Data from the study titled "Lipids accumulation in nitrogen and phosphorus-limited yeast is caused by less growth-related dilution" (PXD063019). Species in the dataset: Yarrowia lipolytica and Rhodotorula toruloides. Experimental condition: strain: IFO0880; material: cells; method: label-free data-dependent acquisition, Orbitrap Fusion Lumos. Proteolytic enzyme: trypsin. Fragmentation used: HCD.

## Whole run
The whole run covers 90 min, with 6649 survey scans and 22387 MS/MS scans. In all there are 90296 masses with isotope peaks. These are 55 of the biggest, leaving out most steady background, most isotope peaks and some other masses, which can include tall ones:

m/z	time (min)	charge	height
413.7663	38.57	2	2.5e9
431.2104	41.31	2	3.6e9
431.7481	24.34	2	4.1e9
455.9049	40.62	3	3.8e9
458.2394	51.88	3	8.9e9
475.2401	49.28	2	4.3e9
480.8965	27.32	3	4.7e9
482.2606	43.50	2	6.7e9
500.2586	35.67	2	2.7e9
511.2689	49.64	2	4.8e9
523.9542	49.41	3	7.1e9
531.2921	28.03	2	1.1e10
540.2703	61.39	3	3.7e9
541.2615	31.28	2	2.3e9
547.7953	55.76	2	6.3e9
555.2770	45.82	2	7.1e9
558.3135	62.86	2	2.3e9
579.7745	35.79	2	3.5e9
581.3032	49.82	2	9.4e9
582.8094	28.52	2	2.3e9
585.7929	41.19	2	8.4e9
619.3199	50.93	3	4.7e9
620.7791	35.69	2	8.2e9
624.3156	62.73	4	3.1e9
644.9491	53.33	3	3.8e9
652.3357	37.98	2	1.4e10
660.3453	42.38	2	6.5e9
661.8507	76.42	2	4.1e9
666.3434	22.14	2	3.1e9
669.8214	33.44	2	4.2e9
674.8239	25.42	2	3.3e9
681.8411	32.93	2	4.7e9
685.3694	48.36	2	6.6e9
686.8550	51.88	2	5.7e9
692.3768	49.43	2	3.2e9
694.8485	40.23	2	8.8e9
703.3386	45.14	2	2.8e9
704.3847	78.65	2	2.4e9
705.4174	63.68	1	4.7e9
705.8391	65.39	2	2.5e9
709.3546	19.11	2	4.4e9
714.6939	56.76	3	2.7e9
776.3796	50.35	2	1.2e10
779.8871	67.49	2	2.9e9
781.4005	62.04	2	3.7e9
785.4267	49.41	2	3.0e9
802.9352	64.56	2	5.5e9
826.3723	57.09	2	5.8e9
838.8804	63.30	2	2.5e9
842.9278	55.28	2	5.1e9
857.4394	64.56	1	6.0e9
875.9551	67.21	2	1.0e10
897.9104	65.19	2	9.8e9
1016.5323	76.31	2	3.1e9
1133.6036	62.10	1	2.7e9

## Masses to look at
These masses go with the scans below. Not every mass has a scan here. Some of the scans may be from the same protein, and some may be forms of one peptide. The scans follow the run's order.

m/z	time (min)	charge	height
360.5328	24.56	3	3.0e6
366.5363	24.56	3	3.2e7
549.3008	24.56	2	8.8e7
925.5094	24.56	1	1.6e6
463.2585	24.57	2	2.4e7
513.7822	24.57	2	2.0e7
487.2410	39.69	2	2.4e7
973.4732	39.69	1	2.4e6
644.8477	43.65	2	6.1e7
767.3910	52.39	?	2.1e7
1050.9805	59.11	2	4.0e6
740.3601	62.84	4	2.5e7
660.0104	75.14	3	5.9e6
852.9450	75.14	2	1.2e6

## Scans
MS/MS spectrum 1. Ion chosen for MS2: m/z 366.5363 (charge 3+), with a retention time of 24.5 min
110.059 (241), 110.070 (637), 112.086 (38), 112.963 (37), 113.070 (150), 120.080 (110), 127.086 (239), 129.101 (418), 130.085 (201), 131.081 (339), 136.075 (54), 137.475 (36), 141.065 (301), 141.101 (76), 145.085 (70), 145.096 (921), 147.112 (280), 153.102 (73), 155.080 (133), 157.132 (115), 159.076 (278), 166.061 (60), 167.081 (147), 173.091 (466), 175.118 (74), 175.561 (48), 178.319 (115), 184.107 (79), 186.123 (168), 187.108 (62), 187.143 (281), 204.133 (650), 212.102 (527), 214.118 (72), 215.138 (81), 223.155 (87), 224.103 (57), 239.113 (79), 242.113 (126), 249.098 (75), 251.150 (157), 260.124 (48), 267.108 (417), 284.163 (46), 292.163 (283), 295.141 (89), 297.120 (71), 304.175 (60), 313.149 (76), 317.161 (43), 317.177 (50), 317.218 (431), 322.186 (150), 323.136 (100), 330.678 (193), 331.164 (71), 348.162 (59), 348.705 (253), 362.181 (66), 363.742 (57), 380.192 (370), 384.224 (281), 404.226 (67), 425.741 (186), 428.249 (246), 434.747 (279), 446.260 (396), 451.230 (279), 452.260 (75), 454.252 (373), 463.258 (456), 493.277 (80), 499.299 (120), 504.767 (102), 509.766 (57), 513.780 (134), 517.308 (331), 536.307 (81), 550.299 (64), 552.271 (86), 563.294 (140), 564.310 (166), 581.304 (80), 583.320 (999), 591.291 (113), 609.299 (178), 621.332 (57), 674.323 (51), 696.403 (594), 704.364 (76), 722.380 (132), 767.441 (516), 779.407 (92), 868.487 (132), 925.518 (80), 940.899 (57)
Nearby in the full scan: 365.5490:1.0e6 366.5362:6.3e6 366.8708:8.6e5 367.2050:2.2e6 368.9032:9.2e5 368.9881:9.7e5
Likeliest peptide: ATGTALHEIGK (prob. 99%)
Protein: Mitochondrial aspartate-glutamate transporter AGC1 (FGENESH: predicted gene_9.465, A0A0K3CJZ1)
Peak annotations:
147.112  y(1) +K
204.133  y(2) +G
317.218  y(3) +I
446.260  y(4) +E
583.320  y(5) +H
292.163  y(5) 2+
696.403  y(6) +L
348.705  y(6) 2+
767.441  y(7) +A
384.224  y(7) 2+
868.487  y(8) +T
434.747  y(8) 2+
463.258  y(9) 2+ +G
513.780  y(10) 2+ +T
173.091  b(2) +AT
331.164  b(4) +GT
129.101  y(1)-H2O
130.085  y(1)-NH3
186.123  y(2)-H2O
187.108  y(2)-NH3
428.249  y(4)-H2O
425.741  y(8)-H2O 2+
454.252  y(9)-H2O 2+
155.080  b(2)-H2O
212.102  b(3)-H2O
313.149  b(4)-H2O
145.096  a(2)
131.081  int. TG-CO
141.065  int. TG-H2O
159.076  int. TG
223.155  int. LH-CO
239.113  int. HE-CO
242.113  int. TGT-H2O
249.098  int. HE-H2O
251.150  int. LH
260.124  int. TGT
267.108  int. HE
322.186  int. ALH
362.181  int. LHE-H2O
380.192  int. LHE
451.230  int. ALHE
493.277  int. LHEI
110.070  immonium H

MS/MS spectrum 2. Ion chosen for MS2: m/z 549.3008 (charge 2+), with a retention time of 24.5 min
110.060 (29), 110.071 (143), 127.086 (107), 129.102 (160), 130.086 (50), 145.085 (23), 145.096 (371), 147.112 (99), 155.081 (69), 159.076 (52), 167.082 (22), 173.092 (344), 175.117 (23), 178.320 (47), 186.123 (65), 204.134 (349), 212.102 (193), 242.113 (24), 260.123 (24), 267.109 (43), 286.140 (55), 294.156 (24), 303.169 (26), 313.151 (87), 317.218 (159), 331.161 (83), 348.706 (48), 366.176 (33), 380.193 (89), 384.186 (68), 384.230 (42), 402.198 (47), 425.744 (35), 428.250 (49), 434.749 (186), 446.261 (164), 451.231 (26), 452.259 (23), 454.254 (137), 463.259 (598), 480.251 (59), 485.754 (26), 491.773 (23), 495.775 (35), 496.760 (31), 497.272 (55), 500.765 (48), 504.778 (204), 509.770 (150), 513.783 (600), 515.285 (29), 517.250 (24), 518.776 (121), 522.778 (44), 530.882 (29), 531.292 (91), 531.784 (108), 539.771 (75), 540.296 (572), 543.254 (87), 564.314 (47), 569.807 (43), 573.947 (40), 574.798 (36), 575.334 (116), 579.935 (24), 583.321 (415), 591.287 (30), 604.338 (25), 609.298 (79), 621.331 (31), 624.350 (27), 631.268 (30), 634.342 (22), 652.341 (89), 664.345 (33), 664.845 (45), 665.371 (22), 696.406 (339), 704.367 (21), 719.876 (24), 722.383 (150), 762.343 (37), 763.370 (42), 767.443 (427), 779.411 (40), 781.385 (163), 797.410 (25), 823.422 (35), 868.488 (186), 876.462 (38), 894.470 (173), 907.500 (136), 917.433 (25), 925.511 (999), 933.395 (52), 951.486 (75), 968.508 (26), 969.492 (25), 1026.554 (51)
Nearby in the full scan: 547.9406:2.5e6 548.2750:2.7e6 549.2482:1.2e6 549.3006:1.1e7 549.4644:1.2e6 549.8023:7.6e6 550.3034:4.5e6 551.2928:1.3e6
The same neutral mass as scan 1, at another charge and at about the same time. Shared peaks include that scan's y(5), y(6), y(6) 2+, y(7), y(8), y(8) 2+, y(9) 2+ and y(10) 2+.
Likeliest peptide: ATGTALHEIGK (prob. 99%)
Protein: Mitochondrial aspartate-glutamate transporter AGC1 (FGENESH: predicted gene_9.465, A0A0K3CJZ1)
Peak annotations:
147.112  y(1) +K
204.134  y(2) +G
317.218  y(3) +I
446.261  y(4) +E
583.321  y(5) +H
696.406  y(6) +L
348.706  y(6) 2+
767.443  y(7) +A
868.488  y(8) +T
434.749  y(8) 2+
925.511  y(9) +G
463.259  y(9) 2+
1026.554  y(10) +T
513.783  y(10) 2+
173.092  b(2) +AT
331.161  b(4) +GT
402.198  b(5) +A
515.285  b(6) +L
652.341  b(7) +H
781.385  b(8) +E
894.470  b(9) +I
951.486  b(10) +G
129.102  y(1)-H2O
130.086  y(1)-NH3
186.123  y(2)-H2O
428.250  y(4)-H2O
425.744  y(8)-H2O 2+
907.500  y(9)-H2O
454.254  y(9)-H2O 2+
504.778  y(10)-H2O 2+
155.081  b(2)-H2O
212.102  b(3)-H2O
313.151  b(4)-H2O
384.186  b(5)-H2O
497.272  b(6)-H2O
763.370  b(8)-H2O
876.462  b(9)-H2O
145.096  a(2)
303.169  a(4)
624.350  a(7)
540.296  prec-H2O 2+
159.076  int. TG
242.113  int. TGT-H2O
260.123  int. TGT
267.109  int. HE
380.193  int. LHE
451.231  int. ALHE
110.071  immonium H

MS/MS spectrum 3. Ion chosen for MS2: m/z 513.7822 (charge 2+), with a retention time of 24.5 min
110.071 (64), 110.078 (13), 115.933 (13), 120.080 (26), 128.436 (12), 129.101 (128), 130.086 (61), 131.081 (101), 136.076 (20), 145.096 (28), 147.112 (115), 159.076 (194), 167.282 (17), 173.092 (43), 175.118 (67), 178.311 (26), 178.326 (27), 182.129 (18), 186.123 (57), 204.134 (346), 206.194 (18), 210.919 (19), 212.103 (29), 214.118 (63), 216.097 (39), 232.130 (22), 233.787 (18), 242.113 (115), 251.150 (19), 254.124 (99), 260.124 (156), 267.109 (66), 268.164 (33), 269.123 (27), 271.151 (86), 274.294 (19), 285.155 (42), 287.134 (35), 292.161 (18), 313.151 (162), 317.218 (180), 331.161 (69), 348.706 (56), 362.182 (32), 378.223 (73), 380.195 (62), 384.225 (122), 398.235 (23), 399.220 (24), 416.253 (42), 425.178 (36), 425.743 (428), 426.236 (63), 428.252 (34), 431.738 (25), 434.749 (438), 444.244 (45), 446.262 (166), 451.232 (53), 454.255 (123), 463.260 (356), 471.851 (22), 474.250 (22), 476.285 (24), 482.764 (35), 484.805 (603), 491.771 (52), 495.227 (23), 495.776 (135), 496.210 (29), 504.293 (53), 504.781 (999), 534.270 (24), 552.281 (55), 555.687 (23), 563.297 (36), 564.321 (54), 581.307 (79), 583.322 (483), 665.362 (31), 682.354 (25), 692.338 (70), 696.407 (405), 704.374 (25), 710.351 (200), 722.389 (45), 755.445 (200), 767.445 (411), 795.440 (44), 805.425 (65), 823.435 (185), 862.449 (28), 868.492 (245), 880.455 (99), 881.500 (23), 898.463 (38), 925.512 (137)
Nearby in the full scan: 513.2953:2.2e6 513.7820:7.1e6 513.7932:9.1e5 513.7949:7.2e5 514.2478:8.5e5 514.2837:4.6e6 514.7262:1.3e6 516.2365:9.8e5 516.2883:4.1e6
Compared with scan 2, this peptide measures about 71.04 Da lighter. The two peak together, so the shorter may have broken off the longer in the ion source. Recurring here: that scan's y(5), y(6), y(6) 2+, y(7), y(8), y(8) 2+, y(9) and y(9) 2+. Moved by the same mass: that scan's b(4) to 260.124 (b(3) here), b(5) to 331.161 (b(4) here), b(6) to 444.244 (b(5) here), b(7) to 581.307 (b(6) here), b(8) to 710.351 (b(7) here).
Likeliest peptide: TGTALHEIGK (prob. 99%)
Protein: Mitochondrial aspartate-glutamate transporter AGC1 (FGENESH: predicted gene_9.465, A0A0K3CJZ1)
Peak annotations:
147.112  y(1) +K
204.134  y(2) +G
317.218  y(3) +I
446.262  y(4) +E
583.322  y(5) +H
292.161  y(5) 2+
696.407  y(6) +L
348.706  y(6) 2+
767.445  y(7) +A
384.225  y(7) 2+
868.492  y(8) +T
434.749  y(8) 2+
925.512  y(9) +G
463.260  y(9) 2+
159.076  b(2) +TG
260.124  b(3) +T
331.161  b(4) +A
444.244  b(5) +L
581.307  b(6) +H
710.351  b(7) +E
823.435  b(8) +I
880.455  b(9) +G
129.101  y(1)-H2O
130.086  y(1)-NH3
186.123  y(2)-H2O
428.252  y(4)-H2O
425.743  y(8)-H2O 2+
454.255  y(9)-H2O 2+
242.113  b(3)-H2O
313.151  b(4)-H2O
426.236  b(5)-H2O
563.297  b(6)-H2O
692.338  b(7)-H2O
805.425  b(8)-H2O
862.449  b(9)-H2O
131.081  a(2)
232.130  a(3)
416.253  a(5)
682.354  a(7)
795.440  a(8)
504.781  prec-H2O 2+
145.096  int. TA-CO
173.092  int. TA
251.150  int. LH
267.109  int. HE
362.182  int. LHE-H2O
380.195  int. LHE
451.232  int. ALHE
110.071  immonium H

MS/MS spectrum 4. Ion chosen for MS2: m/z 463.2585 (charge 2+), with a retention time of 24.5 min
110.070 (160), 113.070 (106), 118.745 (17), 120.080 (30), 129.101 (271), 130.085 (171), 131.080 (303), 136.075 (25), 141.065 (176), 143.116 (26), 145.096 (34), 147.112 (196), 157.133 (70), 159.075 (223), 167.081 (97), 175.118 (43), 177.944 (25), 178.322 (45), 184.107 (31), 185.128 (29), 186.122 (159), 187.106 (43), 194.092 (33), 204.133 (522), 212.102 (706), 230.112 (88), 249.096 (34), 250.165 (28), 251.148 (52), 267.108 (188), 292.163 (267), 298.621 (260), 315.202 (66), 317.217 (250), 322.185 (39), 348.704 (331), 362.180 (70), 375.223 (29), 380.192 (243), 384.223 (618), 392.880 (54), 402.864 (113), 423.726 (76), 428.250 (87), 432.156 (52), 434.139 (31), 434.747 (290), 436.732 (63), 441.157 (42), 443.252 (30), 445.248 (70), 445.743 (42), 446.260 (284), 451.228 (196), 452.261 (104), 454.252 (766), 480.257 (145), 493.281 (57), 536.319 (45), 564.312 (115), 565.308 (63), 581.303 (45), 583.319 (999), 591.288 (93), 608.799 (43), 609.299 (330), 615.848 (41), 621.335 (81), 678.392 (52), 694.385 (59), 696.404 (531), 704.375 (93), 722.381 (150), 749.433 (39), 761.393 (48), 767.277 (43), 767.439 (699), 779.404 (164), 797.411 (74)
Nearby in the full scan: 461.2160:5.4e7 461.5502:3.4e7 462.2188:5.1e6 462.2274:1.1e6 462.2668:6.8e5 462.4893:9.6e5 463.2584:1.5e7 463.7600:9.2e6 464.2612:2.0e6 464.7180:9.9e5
Relative to scan 3, the neutral mass is about 101.05 Da lighter. The two peak together, so the shorter may have broken off the longer in the ion source. Recurring here: that scan's y(4), y(5), y(5) 2+, y(6), y(6) 2+, y(7), y(7) 2+ and y(8) 2+. Shifted by that mass: that scan's b(3) to 159.075 (b(2) here), b(4) to 230.112 (b(3) here), b(6) to 480.257 (b(5) here), b(7) to 609.299 (b(6) here), b(8) to 722.381 (b(7) here).
Likeliest peptide: GTALHEIGK (prob. 99%)
Protein: Mitochondrial aspartate-glutamate transporter AGC1 (FGENESH: predicted gene_9.465, A0A0K3CJZ1)
Peak annotations:
147.112  y(1) +K
204.133  y(2) +G
317.217  y(3) +I
446.260  y(4) +E
583.319  y(5) +H
292.163  y(5) 2+
696.404  y(6) +L
348.704  y(6) 2+
767.439  y(7) +A
384.223  y(7) 2+
434.747  y(8) 2+ +T
159.075  b(2) +GT
230.112  b(3) +A
480.257  b(5) +LH
609.299  b(6) +E
722.381  b(7) +I
779.404  b(8) +G
129.101  y(1)-H2O
130.085  y(1)-NH3
186.122  y(2)-H2O
187.106  y(2)-NH3
428.250  y(4)-H2O
565.308  y(5)-H2O
678.392  y(6)-H2O
749.433  y(7)-H2O
141.065  b(2)-H2O
212.102  b(3)-H2O
591.288  b(6)-H2O
704.375  b(7)-H2O
761.393  b(8)-H2O
131.080  a(2)
452.261  a(5)
581.303  a(6)
694.385  a(7)
454.252  prec-H2O 2+
157.133  int. AL-CO
185.128  int. AL
249.096  int. HE-H2O
251.148  int. LH
267.108  int. HE
322.185  int. ALH
362.180  int. LHE-H2O
380.192  int. LHE
451.228  int. ALHE
110.070  immonium H

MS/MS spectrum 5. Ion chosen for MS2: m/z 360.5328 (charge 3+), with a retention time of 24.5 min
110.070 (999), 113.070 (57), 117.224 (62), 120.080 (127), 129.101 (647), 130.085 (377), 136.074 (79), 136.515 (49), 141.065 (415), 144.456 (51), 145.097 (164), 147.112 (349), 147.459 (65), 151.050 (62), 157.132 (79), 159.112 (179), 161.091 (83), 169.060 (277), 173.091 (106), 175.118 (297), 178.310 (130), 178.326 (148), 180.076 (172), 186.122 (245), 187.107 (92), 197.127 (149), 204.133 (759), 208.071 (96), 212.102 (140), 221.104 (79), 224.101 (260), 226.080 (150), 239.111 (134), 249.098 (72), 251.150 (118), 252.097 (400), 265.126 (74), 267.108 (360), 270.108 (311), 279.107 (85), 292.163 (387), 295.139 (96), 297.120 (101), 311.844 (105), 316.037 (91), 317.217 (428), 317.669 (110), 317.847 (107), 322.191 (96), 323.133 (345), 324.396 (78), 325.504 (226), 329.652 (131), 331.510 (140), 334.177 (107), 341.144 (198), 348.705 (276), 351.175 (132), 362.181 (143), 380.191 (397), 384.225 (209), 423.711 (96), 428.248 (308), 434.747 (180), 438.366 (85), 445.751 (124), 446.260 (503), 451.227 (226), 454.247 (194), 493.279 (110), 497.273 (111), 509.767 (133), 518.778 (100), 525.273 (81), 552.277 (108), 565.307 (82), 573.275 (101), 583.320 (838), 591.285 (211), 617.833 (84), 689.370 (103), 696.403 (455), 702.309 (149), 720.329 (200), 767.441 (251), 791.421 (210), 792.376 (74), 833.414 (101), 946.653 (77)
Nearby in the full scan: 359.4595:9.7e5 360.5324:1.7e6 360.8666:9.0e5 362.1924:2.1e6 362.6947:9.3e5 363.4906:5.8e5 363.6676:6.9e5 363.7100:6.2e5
Compared with scan 2, the neutral mass is about 18.01 Da lighter. The peaks in common include that scan's y(1), y(2), y(3), y(4), y(5), y(6), y(6) 2+ and y(7). Shifted by that mass, divided by the ion's charge: that scan's b(6) to 497.273, y(9) 2+ to 454.247.
Likeliest peptide: ATGT[-18.0106]ALHEIGK (prob. 65%) or AT[-18.0106]GTALHEIGK (prob. 15%) or something unlisted (prob. 20%)
Protein: Mitochondrial aspartate-glutamate transporter AGC1 (FGENESH: predicted gene_9.465, A0A0K3CJZ1)
Peak annotations under the best match:
147.112  y(1) +K
204.133  y(2) +G
317.217  y(3) +I
159.112  y(3) 2+
446.260  y(4) +E
583.320  y(5) +H
292.163  y(5) 2+
696.403  y(6) +L
348.705  y(6) 2+
767.441  y(7) +A
384.225  y(7) 2+
454.247  y(9) 2+ +GT[-18.0106]
173.091  b(2) +AT
497.273  b(6)
317.669  b(7) 2+ +H
129.101  y(1)-H2O
130.085  y(1)-NH3
186.122  y(2)-H2O
187.107  y(2)-NH3
428.248  y(4)-H2O
565.307  y(5)-H2O
212.102  b(3)-H2O
295.139  b(4)-H2O
145.097  a(2)
113.070  int. GT[-18.0106]-CO
141.065  int. GT[-18.0106]
239.111  int. HE-CO
249.098  int. HE-H2O
251.150  int. LH
267.108  int. HE
362.181  int. LHE-H2O
380.191  int. LHE
451.227  int. ALHE
493.279  int. LHEI
110.070  immonium H

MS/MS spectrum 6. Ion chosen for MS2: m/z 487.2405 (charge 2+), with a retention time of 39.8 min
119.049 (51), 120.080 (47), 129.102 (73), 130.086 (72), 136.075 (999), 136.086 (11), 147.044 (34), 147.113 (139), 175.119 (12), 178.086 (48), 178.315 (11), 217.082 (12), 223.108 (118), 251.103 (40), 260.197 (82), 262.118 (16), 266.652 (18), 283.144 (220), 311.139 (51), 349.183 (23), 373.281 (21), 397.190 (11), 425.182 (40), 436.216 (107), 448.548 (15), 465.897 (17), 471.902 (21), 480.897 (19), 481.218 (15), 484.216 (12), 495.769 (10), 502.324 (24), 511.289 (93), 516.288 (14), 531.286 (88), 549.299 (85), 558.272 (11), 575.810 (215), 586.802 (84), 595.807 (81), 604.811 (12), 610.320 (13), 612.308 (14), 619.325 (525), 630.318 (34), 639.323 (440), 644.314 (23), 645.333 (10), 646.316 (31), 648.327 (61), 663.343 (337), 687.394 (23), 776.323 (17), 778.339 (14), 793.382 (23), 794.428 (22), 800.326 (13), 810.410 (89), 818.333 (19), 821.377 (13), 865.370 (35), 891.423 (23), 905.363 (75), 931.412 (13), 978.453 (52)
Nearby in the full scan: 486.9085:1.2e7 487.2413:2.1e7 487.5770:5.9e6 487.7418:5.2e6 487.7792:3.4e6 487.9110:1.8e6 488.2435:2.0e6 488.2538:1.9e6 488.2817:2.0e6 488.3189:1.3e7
Likeliest peptide: YFNLSSSR (prob. 99%)
Protein: BY PROTMAP: gi|472587037|gb|EMS24536.1| pseudouridine synthase [Rhodosporidium toruloides NP11] (FGENESH: predicted gene_2.358, A0A0K3C8Y5)
Peak annotations:
175.119  y(1) +R
349.183  y(3) +SS
436.216  y(4) +S
549.299  y(5) +L
663.343  y(6) +N
810.410  y(7) +F
311.139  b(2) +YF
425.182  b(3) +N
531.286  y(5)-H2O
645.333  y(6)-H2O
646.316  y(6)-NH3
793.382  y(7)-NH3
283.144  a(2)
397.190  a(3)
262.118  int. FN
120.080  immonium F
136.075  immonium Y

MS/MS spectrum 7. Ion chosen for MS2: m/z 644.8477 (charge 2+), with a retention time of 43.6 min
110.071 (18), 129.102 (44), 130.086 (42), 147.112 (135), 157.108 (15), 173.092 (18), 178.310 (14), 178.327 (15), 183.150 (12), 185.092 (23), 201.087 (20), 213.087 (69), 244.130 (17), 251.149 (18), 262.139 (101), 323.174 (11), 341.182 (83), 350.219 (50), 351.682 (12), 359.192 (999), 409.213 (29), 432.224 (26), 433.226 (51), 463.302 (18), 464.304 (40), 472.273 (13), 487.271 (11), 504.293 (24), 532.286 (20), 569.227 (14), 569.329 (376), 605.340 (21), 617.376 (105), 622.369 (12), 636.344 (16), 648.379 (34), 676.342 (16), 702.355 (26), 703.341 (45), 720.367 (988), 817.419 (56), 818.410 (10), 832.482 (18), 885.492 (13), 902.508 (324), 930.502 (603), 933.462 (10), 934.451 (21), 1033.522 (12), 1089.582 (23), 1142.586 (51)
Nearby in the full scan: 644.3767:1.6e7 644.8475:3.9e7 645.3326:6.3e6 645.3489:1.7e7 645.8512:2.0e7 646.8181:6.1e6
Likeliest peptide: RTFVTDPIPDK (prob. 99%)
Protein: BY PROTMAP: gi|472587037|gb|EMS24536.1| pseudouridine synthase [Rhodosporidium toruloides NP11] (FGENESH: predicted gene_2.358, A0A0K3C8Y5)
Peak annotations:
147.112  y(1) +K
262.139  y(2) +D
359.192  y(3) +P
472.273  y(4) +I
569.329  y(5) +P
504.293  b(4)
605.340  b(5) +T
720.367  b(6) +D
817.419  b(7) +P
409.213  b(7) 2+
930.502  b(8) +I
1142.586  b(10) +PD
129.102  y(1)-H2O
130.086  y(1)-NH3
244.130  y(2)-H2O
341.182  y(3)-H2O
487.271  b(4)-NH3
702.355  b(6)-H2O
703.341  b(6)-NH3
351.682  b(6)-H2O 2+
902.508  a(8)
185.092  int. DP-CO
213.087  int. DP

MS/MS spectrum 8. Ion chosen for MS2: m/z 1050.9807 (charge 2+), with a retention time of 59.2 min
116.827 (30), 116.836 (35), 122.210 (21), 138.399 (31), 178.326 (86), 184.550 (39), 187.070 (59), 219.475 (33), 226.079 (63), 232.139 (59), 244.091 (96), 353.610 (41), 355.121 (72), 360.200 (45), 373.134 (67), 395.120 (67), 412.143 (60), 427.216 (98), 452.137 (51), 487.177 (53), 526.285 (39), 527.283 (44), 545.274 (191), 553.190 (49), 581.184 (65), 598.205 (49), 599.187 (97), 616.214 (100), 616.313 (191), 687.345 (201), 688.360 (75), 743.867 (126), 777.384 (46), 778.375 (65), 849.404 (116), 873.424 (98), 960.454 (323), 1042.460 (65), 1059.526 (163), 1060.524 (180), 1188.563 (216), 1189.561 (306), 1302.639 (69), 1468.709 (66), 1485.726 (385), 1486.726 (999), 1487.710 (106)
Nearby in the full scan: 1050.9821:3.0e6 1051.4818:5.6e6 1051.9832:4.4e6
Likeliest peptide: ENEGGEPSIEVSWAAGGAQGR (prob. 99%)
Protein: BY PROTMAP: gi|472587037|gb|EMS24536.1| pseudouridine synthase [Rhodosporidium toruloides NP11] (FGENESH: predicted gene_2.358, A0A0K3C8Y5)
Peak annotations:
232.139  y(2) +GR
360.200  y(3) +Q
545.274  y(6) +GGA
616.313  y(7) +A
687.345  y(8) +A
873.424  y(9) +W
960.454  y(10) +S
1059.526  y(11) +V
1188.563  y(12) +E
1485.726  y(15) +PSI
244.091  b(2) +EN
373.134  b(3) +E
487.177  b(5) +GG
616.214  b(6) +E
1468.709  y(15)-NH3
226.079  b(2)-H2O
355.121  b(3)-H2O
412.143  b(4)-H2O
598.205  b(6)-H2O
599.187  b(6)-NH3
1042.460  prec-NH3 2+
187.070  int. EG
427.216  int. EPSI
526.285  int. PSIEV
1060.524  y(11) M+1
1189.561  y(12) M+1

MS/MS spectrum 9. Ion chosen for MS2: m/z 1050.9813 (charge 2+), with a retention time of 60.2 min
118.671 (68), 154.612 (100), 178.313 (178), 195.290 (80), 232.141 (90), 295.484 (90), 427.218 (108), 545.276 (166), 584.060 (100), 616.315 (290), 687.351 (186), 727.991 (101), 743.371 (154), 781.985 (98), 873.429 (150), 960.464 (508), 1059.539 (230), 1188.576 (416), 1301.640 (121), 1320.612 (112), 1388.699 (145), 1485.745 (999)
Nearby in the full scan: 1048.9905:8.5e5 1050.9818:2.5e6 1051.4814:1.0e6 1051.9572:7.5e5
The same precursor as scan 8. The peaks in common include scan 8's y(6), y(7), y(8), y(9), y(10), y(11), y(12) and y(15).
Likeliest peptide: ENEGGEPSIEVSWAAGGAQGR (prob. 99%)
Protein: BY PROTMAP: gi|472587037|gb|EMS24536.1| pseudouridine synthase [Rhodosporidium toruloides NP11] (FGENESH: predicted gene_2.358, A0A0K3C8Y5)
Peak annotations:
232.141  y(2) +GR
545.276  y(6)
616.315  y(7) +A
687.351  y(8) +A
873.429  y(9) +W
960.464  y(10) +S
1059.539  y(11) +V
1188.576  y(12) +E
1301.640  y(13) +I
1388.699  y(14) +S
1485.745  y(15) +P
743.371  y(15) 2+
427.218  int. EPSI

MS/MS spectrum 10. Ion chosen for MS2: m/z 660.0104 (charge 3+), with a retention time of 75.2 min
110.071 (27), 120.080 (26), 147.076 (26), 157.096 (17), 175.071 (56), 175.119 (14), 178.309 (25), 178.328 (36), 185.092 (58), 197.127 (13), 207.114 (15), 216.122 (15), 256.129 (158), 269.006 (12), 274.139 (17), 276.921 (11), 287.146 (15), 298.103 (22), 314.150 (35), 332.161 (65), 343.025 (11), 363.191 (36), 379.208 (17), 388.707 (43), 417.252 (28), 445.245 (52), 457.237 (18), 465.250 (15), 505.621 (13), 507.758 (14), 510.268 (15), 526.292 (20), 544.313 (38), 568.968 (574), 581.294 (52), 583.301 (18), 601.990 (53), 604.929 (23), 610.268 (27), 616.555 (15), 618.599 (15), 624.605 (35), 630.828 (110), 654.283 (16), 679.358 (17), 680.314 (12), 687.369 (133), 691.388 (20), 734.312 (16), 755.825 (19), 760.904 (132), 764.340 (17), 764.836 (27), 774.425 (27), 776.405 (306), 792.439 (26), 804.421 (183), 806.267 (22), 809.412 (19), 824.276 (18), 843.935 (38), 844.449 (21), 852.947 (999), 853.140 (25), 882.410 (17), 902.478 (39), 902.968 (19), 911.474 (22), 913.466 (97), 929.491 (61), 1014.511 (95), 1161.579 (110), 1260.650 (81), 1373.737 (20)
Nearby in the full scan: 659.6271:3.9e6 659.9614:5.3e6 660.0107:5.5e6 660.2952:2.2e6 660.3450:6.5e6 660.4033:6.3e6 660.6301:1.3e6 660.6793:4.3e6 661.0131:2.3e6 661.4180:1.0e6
Likeliest peptide: SSVPSFIVFTHPSGNFVR (prob. 99%)
Protein: RHTO0S05e06106g1_1 (RHTO0S_05e06106g, A0A061ASR4)
Peak annotations:
175.119  y(1) +R
679.358  y(6)
776.405  y(7) +P
388.707  y(7) 2+
913.466  y(8) +H
457.237  y(8) 2+
1014.511  y(9) +T
507.758  y(9) 2+
1161.579  y(10) +F
581.294  y(10) 2+
1260.650  y(11) +V
630.828  y(11) 2+
1373.737  y(12) +I
687.369  y(12) 2+
760.904  y(13) 2+ +F
804.421  y(14) 2+ +S
852.947  y(15) 2+ +P
568.968  y(15) 3+
902.478  y(16) 2+ +V
601.990  y(16) 3+
175.071  b(2) +SS
274.139  b(3) +V
843.935  y(15)-H2O 2+
256.129  b(3)-H2O
147.076  a(2)
157.096  int. PS-CO
185.092  int. PS
197.127  int. VP
314.150  int. PSF-H2O
332.161  int. PSF
445.245  int. PSFI
544.313  int. PSFIV
110.071  immonium H
120.080  immonium F

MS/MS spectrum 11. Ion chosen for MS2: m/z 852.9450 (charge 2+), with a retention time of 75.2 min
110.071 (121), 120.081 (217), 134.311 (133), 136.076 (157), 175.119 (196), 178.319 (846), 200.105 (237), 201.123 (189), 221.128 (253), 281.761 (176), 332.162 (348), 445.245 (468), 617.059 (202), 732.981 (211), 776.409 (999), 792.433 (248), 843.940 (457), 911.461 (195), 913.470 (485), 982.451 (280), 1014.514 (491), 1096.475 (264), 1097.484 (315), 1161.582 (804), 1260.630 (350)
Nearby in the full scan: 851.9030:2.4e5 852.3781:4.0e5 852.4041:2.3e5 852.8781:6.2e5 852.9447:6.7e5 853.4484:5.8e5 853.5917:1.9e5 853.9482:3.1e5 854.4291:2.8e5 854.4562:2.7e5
Compared with scan 10, this peptide measures about 273.13 Da lighter. The two peak together, so the shorter may have broken off the longer in the ion source. The peaks in common include that scan's y(1), y(7), y(8), y(9) and y(10).
Likeliest peptide: PSFIVFTHPSGNFVR (prob. 99%)
Protein: RHTO0S05e06106g1_1 (RHTO0S_05e06106g, A0A061ASR4)
Peak annotations:
175.119  y(1) +R
776.409  y(7)
913.470  y(8) +H
1014.514  y(9) +T
1161.582  y(10) +F
332.162  b(3) +PSF
445.245  b(4) +I
792.433  b(7) +VFT
843.940  prec-H2O 2+
110.071  immonium H
120.081  immonium F

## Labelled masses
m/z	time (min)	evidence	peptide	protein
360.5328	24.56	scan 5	ATGT[-18.0106]ALHEIGK (site uncertain)	Mitochondrial aspartate-glutamate transporter AGC1 (A0A0K3CJZ1)
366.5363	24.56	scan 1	ATGTALHEIGK	Mitochondrial aspartate-glutamate transporter AGC1 (A0A0K3CJZ1)
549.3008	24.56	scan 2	ATGTALHEIGK	Mitochondrial aspartate-glutamate transporter AGC1 (A0A0K3CJZ1)
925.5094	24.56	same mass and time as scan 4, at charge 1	GTALHEIGK	Mitochondrial aspartate-glutamate transporter AGC1 (A0A0K3CJZ1)
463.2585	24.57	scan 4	GTALHEIGK	Mitochondrial aspartate-glutamate transporter AGC1 (A0A0K3CJZ1)
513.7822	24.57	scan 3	TGTALHEIGK	Mitochondrial aspartate-glutamate transporter AGC1 (A0A0K3CJZ1)
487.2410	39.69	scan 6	YFNLSSSR	BY PROTMAP: gi|472587037|gb|EMS24536.1| pseudouridine synthase [Rhodosporidium toruloides NP11] (A0A0K3C8Y5)
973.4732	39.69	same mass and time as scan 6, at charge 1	YFNLSSSR	BY PROTMAP: gi|472587037|gb|EMS24536.1| pseudouridine synthase [Rhodosporidium toruloides NP11] (A0A0K3C8Y5)
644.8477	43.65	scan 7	RTFVTDPIPDK	BY PROTMAP: gi|472587037|gb|EMS24536.1| pseudouridine synthase [Rhodosporidium toruloides NP11] (A0A0K3C8Y5)
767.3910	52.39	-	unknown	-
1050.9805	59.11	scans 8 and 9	ENEGGEPSIEVSWAAGGAQGR	BY PROTMAP: gi|472587037|gb|EMS24536.1| pseudouridine synthase [Rhodosporidium toruloides NP11] (A0A0K3C8Y5)
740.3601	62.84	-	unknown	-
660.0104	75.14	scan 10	SSVPSFIVFTHPSGNFVR	RHTO0S05e06106g1_1 (A0A061ASR4)
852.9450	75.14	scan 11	PSFIVFTHPSGNFVR	RHTO0S05e06106g1_1 (A0A061ASR4)

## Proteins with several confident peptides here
- Scans 1, 2, 3, 4 and 5: 3 peptides of Mitochondrial aspartate-glutamate transporter AGC1 (FGENESH: predicted gene_9.465, A0A0K3CJZ1). These scans cover residues 352-362 of its 693 residues.
- Scans 6, 7, 8 and 9: 3 peptides of BY PROTMAP: gi|472587037|gb|EMS24536.1| pseudouridine synthase [Rhodosporidium toruloides NP11] (FGENESH: predicted gene_2.358, A0A0K3C8Y5). These scans cover residues 219-229, 253-273 and 321-328 of its 812 residues.
- Scans 10 and 11: 2 peptides of RHTO0S05e06106g1_1 (RHTO0S_05e06106g, A0A061ASR4). These scans cover residues 89-106 of its 446 residues.